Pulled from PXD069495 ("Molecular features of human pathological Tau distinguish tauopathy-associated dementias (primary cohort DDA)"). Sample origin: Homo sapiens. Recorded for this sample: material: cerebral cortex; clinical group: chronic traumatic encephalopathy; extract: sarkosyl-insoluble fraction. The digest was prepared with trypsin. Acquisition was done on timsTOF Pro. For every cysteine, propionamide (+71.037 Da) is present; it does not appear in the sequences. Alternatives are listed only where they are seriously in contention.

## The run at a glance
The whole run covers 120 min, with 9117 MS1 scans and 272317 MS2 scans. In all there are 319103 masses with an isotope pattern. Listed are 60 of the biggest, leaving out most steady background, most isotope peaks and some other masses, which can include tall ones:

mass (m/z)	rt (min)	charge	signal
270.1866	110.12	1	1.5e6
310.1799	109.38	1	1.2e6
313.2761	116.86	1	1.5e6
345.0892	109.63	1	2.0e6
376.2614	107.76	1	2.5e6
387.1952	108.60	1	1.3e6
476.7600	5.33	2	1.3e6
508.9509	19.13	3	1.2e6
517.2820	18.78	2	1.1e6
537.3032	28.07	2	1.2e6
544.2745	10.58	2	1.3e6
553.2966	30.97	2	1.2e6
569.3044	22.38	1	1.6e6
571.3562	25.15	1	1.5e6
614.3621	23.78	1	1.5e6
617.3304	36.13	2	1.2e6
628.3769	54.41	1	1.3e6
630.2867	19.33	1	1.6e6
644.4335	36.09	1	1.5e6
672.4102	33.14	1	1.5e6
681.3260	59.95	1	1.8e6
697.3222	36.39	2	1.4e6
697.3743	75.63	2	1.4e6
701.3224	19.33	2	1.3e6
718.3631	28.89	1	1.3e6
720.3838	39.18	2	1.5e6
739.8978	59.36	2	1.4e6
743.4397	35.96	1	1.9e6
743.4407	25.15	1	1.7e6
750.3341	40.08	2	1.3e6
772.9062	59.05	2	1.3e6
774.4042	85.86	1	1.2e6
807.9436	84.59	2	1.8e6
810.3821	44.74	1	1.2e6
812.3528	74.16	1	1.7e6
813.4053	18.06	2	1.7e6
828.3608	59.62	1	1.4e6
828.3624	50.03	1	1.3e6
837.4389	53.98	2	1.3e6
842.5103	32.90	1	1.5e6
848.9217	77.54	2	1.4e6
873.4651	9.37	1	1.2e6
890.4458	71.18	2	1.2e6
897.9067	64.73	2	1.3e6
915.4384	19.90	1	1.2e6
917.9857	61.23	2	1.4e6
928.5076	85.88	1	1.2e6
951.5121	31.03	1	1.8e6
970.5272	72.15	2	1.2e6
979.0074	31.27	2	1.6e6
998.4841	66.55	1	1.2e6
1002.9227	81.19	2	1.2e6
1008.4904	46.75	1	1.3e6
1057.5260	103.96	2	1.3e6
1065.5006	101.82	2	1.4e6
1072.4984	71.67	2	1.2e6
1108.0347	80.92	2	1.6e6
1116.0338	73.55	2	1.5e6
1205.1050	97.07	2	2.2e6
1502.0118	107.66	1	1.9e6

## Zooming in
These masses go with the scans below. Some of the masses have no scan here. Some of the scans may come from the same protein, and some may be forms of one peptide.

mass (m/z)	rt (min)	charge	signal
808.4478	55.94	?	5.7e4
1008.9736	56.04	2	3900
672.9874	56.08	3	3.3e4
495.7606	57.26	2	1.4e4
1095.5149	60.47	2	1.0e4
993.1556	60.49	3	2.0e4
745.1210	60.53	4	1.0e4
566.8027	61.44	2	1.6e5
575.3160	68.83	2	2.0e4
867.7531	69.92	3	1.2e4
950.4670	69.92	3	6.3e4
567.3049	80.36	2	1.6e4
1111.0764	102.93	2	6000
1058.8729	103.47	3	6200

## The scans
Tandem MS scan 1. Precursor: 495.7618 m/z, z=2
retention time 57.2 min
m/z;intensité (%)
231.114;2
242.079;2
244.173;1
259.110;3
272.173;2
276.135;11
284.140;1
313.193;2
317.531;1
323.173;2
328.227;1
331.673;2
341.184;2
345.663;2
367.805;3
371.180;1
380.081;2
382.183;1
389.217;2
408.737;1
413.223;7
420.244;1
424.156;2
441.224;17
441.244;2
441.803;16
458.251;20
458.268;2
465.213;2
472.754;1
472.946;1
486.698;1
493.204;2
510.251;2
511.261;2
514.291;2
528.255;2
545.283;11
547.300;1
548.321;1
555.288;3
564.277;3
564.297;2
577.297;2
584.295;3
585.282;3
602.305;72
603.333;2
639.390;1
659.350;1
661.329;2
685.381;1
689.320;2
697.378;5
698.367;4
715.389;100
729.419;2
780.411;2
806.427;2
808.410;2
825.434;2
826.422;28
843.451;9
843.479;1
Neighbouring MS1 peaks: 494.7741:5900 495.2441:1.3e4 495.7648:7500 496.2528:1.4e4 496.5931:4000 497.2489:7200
Fragment ions:
458.251: y3
545.283: y4
602.305: y5
715.389: y6
843.451: y7
276.135: b2
389.217: b3
441.224: y3-NH3
528.255: y4-NH3
584.295: y5-H2O
585.282: y5-NH3
697.378: y6-H2O
698.367: y6-NH3
825.434: y7-H2O
826.422: y7-NH3
413.223: y7-H2O^2
259.110: b2-NH3
284.140: int(PW)
Peptide call: FQLGSPWR [80%]; alternatively FQIGSPWR [15%]
Mass alone cannot separate the I and L versions.
Source protein: Aldehyde dehydrogenase, mitochondrial (ALDH2, P05091) (or a close relative)

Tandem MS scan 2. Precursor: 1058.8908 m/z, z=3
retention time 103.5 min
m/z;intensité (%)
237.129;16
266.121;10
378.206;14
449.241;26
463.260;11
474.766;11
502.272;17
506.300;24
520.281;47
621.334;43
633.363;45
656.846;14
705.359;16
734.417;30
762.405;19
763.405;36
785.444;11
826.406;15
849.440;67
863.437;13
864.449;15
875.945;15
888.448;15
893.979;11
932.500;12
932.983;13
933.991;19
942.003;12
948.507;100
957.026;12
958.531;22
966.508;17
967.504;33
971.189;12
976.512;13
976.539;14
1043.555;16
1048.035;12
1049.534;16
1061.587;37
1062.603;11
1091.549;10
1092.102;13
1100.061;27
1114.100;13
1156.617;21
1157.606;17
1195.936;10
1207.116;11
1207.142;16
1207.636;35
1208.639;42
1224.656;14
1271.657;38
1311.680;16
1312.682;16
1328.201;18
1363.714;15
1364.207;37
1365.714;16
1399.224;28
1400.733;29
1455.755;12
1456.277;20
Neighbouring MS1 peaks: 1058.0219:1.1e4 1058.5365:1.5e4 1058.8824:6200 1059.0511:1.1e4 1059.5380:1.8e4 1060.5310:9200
Fragment ions:
506.300: y4
621.334: y5
734.417: y6
849.440: y7
948.507: y8
474.766: y8^2
1061.587: y9
1224.656: y10
1311.680: y11
1100.061: y19^2
1156.617: y20^2
1207.142: y21^2
1271.657: y22^2
1328.201: y23^2
1363.714: y24^2
1399.224: y25^2
1455.755: y26^2
378.206: b3
449.241: b4
520.281: b5
633.363: b6
762.405: b7
863.437: b8
976.539: b9
1091.549: b10
826.406: b15^2
875.945: b16^2
932.500: b17^2
1114.100: b20^2
785.444: y7-CH4SO
1207.636: y10-NH3
502.272: b5-H2O
958.531: b9-H2O
967.504: b18-NH3^2
1208.639: y10-NH3 iso1
1312.682: y11 iso1
1364.207: y24^2 iso1
Peptide call: TYLAALETLDN[+0.9840]GKPYVISYLVDLDM[+15.9949]VLK [85%]
Source protein: Aldehyde dehydrogenase, mitochondrial (ALDH2, P05091)

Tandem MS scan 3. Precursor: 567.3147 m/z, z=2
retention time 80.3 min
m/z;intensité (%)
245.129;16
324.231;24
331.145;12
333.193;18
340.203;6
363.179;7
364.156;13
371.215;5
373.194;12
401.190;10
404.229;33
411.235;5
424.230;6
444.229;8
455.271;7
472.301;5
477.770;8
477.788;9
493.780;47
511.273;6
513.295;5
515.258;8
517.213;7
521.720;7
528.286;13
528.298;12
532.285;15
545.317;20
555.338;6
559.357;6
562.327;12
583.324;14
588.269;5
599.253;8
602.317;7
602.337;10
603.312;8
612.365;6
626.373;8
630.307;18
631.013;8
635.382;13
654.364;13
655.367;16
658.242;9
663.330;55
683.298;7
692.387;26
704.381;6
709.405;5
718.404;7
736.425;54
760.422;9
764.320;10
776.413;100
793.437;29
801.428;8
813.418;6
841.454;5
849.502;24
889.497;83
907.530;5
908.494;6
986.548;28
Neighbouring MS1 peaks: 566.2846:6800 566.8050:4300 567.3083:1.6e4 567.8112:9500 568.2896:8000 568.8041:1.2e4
Fragment ions:
333.193: y2
404.229: y3
532.285: y4
663.330: y5
776.413: y6
889.497: y7
986.548: y8
493.780: y8^2
245.129: b2
602.337: b5
801.428: b7
515.258: y4-NH3
340.203: b3-H2O
324.231: int(PLL)
331.145: int(MQA)
444.229: int(LMQA)
455.271: int(PLLM)
583.324: int(PLLMQ)
654.364: int(PLLMQA)
Peptide call: FPLLMQAWK [99%]
Source protein: Aldehyde dehydrogenase, mitochondrial (ALDH2, P05091)

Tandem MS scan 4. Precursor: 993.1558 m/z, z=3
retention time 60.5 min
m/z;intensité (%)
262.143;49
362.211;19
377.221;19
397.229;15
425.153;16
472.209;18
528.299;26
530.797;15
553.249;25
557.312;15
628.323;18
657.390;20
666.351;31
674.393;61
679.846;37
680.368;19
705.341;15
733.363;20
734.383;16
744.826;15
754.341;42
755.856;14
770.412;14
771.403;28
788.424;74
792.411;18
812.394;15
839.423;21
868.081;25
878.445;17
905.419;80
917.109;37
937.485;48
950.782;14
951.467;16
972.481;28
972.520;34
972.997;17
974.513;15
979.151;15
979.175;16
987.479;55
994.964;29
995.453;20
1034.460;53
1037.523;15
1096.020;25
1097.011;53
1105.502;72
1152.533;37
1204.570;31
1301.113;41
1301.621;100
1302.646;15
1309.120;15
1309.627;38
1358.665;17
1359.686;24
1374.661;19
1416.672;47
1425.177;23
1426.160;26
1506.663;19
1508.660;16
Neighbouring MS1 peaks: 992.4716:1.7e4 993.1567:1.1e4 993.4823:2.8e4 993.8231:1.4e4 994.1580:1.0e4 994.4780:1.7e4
Fragment ions:
262.143: y2
733.363: y6
905.419: y8
1034.460: y9
1105.502: y10
553.249: y10^2
1204.570: y11
1506.663: y13
1152.533: y21^2
1301.113: y24^2
1374.661: y25^2
1425.177: y26^2
377.221: b3
674.393: b6
788.424: b7
972.520: b9
679.846: b13^2
972.481: b18^2
1309.120: b24^2
1358.665: b25^2
744.826: y13-H2O^2
994.964: y18-NH3^2
1416.672: y26-NH3^2
557.312: b5-H2O
770.412: b7-H2O
771.403: b7-NH3
878.445: b16-H2O^2
987.479: prec-NH3^3
1301.621: y24^2 iso1
1309.627: b24^2 iso1
Peptide call: KTFPTVNPSTGEVICQVAEGDKEDVDK [99%]
Source protein: Aldehyde dehydrogenase, mitochondrial (ALDH2, P05091)

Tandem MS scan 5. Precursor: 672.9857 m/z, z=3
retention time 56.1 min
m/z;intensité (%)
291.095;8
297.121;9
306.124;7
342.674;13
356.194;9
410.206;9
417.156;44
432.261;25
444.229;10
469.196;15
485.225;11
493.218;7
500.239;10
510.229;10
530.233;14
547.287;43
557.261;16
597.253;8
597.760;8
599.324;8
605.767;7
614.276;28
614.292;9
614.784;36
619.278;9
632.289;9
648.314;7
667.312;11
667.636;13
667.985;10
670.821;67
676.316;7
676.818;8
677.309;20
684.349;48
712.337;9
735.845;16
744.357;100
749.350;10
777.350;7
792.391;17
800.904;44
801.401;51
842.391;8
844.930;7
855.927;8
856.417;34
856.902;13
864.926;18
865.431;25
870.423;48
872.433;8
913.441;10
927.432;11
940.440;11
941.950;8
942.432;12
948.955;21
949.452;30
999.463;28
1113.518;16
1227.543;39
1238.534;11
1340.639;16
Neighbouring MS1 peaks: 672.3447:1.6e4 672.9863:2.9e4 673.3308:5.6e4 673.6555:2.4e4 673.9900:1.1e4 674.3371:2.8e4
Fragment ions:
432.261: y4
547.287: y5
684.349: y6
342.674: y6^2
870.423: y7
999.463: y8
500.239: y8^2
1113.518: y9
557.261: y9^2
1227.543: y10
614.276: y10^2
1340.639: y11
670.821: y11^2
744.357: y12^2
800.904: y13^2
864.926: y14^2
417.156: b3
530.233: b4
677.309: b5
735.845: b11^2
605.767: y10-NH3^2
792.391: y13-NH3^2
855.927: y14-H2O^2
856.417: y14-NH3^2
913.441: y15-NH3^2
667.312: prec-NH3^3
356.194: int(NQI)
801.401: y13^2 iso1
865.431: y14^2 iso1
Peptide call: CNQIFINNEWHDAVSR [99%]
Source protein: Aldehyde dehydrogenase, mitochondrial (ALDH2, P05091)

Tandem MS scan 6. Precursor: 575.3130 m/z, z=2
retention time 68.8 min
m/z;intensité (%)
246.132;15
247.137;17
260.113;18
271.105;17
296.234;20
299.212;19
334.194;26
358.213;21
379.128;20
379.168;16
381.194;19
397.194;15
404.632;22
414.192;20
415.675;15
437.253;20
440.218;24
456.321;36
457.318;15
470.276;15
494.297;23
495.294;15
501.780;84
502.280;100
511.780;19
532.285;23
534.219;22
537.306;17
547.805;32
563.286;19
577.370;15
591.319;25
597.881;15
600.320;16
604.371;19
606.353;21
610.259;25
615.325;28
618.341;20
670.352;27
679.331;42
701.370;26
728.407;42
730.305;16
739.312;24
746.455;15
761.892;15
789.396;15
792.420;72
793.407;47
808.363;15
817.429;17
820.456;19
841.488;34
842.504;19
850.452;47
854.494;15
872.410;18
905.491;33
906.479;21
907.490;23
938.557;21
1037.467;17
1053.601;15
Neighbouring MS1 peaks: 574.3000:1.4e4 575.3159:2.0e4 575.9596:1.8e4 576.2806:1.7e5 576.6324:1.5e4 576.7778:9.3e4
Against scan 3, the neutral mass is about 16.00 Da heavier. Shared peaks include scan 3's y4. Shifted by that mass: that scan's b5 to 618.341, b7 to 817.429, y5 to 679.331, y6 to 792.420, y7 to 905.491.
Fragment ions:
532.285: y4
679.331: y5
792.420: y6
905.491: y7
501.780: y8^2
358.213: b3
618.341: b5
817.429: b7
615.325: y5-CH4SO
728.407: y6-CH4SO
600.320: b5-H2O
502.280: y8^2 iso1
Peptide call: FPLLM[+15.9949]QAWK [99%]
Source protein: Aldehyde dehydrogenase, mitochondrial (ALDH2, P05091)

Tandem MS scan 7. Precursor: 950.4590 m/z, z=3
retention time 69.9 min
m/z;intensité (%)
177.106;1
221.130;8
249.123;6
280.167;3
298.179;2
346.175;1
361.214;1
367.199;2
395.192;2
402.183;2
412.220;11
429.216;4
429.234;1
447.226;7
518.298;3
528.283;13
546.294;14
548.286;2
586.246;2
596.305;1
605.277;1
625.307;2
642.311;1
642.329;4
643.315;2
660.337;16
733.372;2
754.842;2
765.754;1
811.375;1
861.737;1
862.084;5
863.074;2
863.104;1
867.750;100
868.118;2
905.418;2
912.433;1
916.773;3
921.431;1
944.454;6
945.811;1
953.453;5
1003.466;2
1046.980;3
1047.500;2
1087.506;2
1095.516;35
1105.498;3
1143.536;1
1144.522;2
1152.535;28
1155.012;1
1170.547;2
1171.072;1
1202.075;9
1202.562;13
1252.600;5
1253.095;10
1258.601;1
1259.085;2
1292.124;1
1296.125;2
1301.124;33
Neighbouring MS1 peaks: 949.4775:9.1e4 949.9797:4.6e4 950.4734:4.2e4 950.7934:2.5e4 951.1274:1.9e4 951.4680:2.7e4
Against scan 4, the neutral mass is about 128.09 Da lighter. Recurring here: scan 4's y6, y8, y10, y21^2 and y24^2. Moved by the same mass: scan 4's b3 to 249.123 (b2 here), b6 to 546.294 (b5 here), b7 to 660.337 (b6 here).
Fragment ions:
361.214: y3
605.277: y5
733.372: y6
905.418: y8
1105.498: y10
1003.466: y18^2
1046.980: y19^2
1095.516: y20^2
1152.535: y21^2
1202.075: y22^2
1252.600: y23^2
1301.124: y24^2
867.750: y24^3
916.773: y25^3
249.123: b2
346.175: b3
447.226: b4
546.294: b5
660.337: b6
1087.506: y10-H2O
1143.536: y21-H2O^2
1292.124: y24-H2O^2
429.216: b4-H2O
528.283: b5-H2O
642.329: b6-H2O
643.315: b6-NH3
221.130: a2
518.298: a5
944.454: prec-H2O^3
402.183: int(CQV)
412.220: int(PTVN)
596.305: int(PTVNPS)
1253.095: y23^2 iso1
Peptide call: TFPTVNPSTGEVICQVAEGDKEDVDK [90%]
Source protein: Aldehyde dehydrogenase, mitochondrial (ALDH2, P05091)

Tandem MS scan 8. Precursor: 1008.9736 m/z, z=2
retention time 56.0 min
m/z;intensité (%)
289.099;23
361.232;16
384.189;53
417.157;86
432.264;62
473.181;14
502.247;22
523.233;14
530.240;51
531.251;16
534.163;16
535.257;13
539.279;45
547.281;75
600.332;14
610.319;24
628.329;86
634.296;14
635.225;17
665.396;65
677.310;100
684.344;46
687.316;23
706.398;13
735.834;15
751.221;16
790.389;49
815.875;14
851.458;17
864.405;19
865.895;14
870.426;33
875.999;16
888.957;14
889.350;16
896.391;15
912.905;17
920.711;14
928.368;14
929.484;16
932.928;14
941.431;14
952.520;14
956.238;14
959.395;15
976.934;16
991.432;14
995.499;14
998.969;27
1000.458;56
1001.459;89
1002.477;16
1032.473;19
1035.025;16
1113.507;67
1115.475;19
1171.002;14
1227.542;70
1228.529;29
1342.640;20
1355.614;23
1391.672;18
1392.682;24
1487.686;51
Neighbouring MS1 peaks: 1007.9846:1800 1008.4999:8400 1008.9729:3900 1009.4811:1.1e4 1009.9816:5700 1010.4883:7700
Same neutral mass as scan 5, in a different charge state and at about the same time. Recurring here: that scan's b5, b11^2, y4, y5, y6, y7, y9 and y10.
Fragment ions:
432.264: y4
547.281: y5
684.344: y6
870.426: y7
1113.507: y9
1227.542: y10
1487.686: y12
289.099: b2
417.157: b3
530.240: b4
677.310: b5
790.389: b6
735.834: b11^2
1001.459: b8-NH3
912.905: b15-H2O^2
502.247: a4
1000.458: prec-NH3^2
Peptide call: CNQIFINNEWHDAVSR [99%]
Source protein: Aldehyde dehydrogenase, mitochondrial (ALDH2, P05091)

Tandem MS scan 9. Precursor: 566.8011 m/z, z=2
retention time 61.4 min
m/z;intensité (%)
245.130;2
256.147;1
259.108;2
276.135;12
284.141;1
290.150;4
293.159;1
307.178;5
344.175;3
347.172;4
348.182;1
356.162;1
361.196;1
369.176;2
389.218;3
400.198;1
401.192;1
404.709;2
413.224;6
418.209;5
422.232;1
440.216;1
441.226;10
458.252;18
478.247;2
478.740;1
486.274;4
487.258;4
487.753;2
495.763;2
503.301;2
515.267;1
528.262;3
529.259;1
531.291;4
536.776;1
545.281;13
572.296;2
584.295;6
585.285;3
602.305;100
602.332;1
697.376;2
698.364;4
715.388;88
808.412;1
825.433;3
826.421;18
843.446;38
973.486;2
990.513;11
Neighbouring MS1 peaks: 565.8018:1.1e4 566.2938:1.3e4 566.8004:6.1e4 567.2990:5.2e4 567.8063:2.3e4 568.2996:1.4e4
Fragment ions:
361.196: y2
458.252: y3
545.281: y4
602.305: y5
715.388: y6
843.446: y7
422.232: y7^2
990.513: y8
495.763: y8^2
290.150: b3
418.209: b4
531.291: b5
344.175: y2-NH3
441.226: y3-NH3
528.262: y4-NH3
584.295: y5-H2O
585.285: y5-NH3
697.376: y6-H2O
698.364: y6-NH3
825.433: y7-H2O
826.421: y7-NH3
413.224: y7-H2O^2
973.486: y8-NH3
400.198: b4-H2O
503.301: a5
276.135: int(FQ)
284.141: int(PW)
347.172: int(AFQ)
389.218: int(FQL)
Peptide call: AAFQLGSPWR [99%]
Source protein: Aldehyde dehydrogenase, mitochondrial (ALDH2, P05091)

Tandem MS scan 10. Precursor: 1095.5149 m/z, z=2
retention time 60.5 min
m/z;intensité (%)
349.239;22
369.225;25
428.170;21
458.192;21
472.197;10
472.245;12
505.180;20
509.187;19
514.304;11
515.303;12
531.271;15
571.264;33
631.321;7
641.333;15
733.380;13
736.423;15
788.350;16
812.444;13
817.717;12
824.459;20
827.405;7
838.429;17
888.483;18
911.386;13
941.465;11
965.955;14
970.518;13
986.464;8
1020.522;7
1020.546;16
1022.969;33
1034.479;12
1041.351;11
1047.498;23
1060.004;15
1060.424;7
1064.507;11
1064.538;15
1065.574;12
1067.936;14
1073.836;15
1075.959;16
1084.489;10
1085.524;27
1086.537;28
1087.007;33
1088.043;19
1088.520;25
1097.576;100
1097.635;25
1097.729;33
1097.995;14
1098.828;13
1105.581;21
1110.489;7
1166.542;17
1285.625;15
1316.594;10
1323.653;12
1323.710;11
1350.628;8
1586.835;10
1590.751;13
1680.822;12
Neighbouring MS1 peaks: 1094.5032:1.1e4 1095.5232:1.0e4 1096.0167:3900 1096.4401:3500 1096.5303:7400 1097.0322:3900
Fragment ions:
733.380: y6
1034.479: y9
472.197: b5
571.264: b6
986.464: b9
1085.524: b10
1285.625: b12
1087.007: prec-NH3^2
1086.537: b10 iso1
Peptide call: PSTGEVICQVAEGDKEDVDK [75%]
Source protein: Aldehyde dehydrogenase, mitochondrial (ALDH2, P05091), if the peptide is right

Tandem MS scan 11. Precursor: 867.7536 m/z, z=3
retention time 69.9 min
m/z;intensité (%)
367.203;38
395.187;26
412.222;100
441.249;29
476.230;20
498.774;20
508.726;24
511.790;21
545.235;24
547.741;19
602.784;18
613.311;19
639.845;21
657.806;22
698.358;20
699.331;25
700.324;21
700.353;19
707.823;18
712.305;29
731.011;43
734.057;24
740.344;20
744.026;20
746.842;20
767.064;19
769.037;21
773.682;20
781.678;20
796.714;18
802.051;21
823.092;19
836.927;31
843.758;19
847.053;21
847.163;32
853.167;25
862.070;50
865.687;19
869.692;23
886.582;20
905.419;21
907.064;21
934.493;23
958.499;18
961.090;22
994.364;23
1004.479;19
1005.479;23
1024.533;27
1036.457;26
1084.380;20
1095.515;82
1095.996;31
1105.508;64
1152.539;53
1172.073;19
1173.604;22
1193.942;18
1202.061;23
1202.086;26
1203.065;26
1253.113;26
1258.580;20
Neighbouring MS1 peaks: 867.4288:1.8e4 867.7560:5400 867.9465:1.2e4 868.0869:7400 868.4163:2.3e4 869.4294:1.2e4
Relative to scan 7, the neutral mass is about 248.12 Da lighter. The two peak together, so the shorter may have broken off the longer in the ion source. The peaks in common include scan 7's y8, y10, y20^2, y21^2 and y22^2. Shifted by that mass: scan 7's b6 to 412.222 (b4 here).
Fragment ions:
476.230: y4
905.419: y8
1105.508: y10
602.784: y11^2
1095.515: y20^2
1152.539: y21^2
1202.061: y22^2
412.222: b4
508.726: y9-H2O^2
657.806: y12-H2O^2
395.187: b4-NH3
862.070: prec-NH3^3
Peptide call: PTVNPSTGEVICQVAEGDKEDVDK [80%]
Source protein: Aldehyde dehydrogenase, mitochondrial (ALDH2, P05091), if the peptide is right

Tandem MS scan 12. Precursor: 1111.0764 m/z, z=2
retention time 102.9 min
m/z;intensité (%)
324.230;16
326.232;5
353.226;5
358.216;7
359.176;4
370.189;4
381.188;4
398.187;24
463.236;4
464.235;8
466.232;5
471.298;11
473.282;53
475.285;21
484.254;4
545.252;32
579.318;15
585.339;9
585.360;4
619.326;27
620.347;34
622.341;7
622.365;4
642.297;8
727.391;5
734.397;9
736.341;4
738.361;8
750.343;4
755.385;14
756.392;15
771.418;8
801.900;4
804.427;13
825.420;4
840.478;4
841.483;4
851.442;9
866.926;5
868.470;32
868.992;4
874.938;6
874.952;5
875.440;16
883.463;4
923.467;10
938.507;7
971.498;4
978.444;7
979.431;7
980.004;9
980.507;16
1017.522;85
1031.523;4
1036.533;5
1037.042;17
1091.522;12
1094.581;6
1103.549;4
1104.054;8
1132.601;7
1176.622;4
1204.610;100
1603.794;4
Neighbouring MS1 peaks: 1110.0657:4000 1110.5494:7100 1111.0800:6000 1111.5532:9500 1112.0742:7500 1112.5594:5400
Fragment ions:
473.282: y4
620.347: y5
734.397: y6
1017.522: y8
463.236: b4
619.326: b6
978.444: b9
1091.522: b10
1204.610: b11
874.938: b15^2
923.467: b16^2
980.004: b17^2
1036.533: b18^2
358.216: y3-H2O
971.498: b17-NH3^2
1176.622: a11
324.230: int(IIP)
398.187: int(PWN)
471.298: int(FPLL)
545.252: int(PWNF)
755.385: int(PWNFPL)
980.507: b17^2 iso1
Peptide call: HEPVGVCGQIIPWNFPLLM [99%]
Source protein: Aldehyde dehydrogenase, mitochondrial (ALDH2, P05091)

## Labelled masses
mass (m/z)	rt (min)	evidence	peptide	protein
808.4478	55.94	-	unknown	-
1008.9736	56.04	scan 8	CNQIFINNEWHDAVSR	ALDH2
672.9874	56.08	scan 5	CNQIFINNEWHDAVSR	ALDH2
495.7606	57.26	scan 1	FQLGSPWR (I or L uncertain)	ALDH2 (or a close relative)
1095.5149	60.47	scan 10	PSTGEVICQVAEGDKEDVDK (uncertain)	ALDH2, if the peptide is right
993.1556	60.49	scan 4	KTFPTVNPSTGEVICQVAEGDKEDVDK	ALDH2
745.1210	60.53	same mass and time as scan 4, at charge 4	KTFPTVNPSTGEVICQVAEGDKEDVDK	ALDH2
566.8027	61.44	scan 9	AAFQLGSPWR	ALDH2
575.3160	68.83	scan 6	FPLLM[+15.9949]QAWK	ALDH2
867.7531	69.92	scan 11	PTVNPSTGEVICQVAEGDKEDVDK (uncertain)	ALDH2, if the peptide is right
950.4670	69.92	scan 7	TFPTVNPSTGEVICQVAEGDKEDVDK	ALDH2
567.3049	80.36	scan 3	FPLLMQAWK	ALDH2
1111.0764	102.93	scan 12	HEPVGVCGQIIPWNFPLLM	ALDH2
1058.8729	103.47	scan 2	TYLAALETLDN[+0.9840]GKPYVISYLVDLDM[+15.9949]VLK	ALDH2

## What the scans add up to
- Scans 1, 2, 3, 4, 5, 6, 7, 8, 9 and 12: 8 peptides of Aldehyde dehydrogenase, mitochondrial (ALDH2, P05091). These scans cover residues 36-78, 85-94, 117-144 and 173-195 of its 517 residues. 1 of the peptides could also come from a close relative. Scans 10 and 11 may belong here too.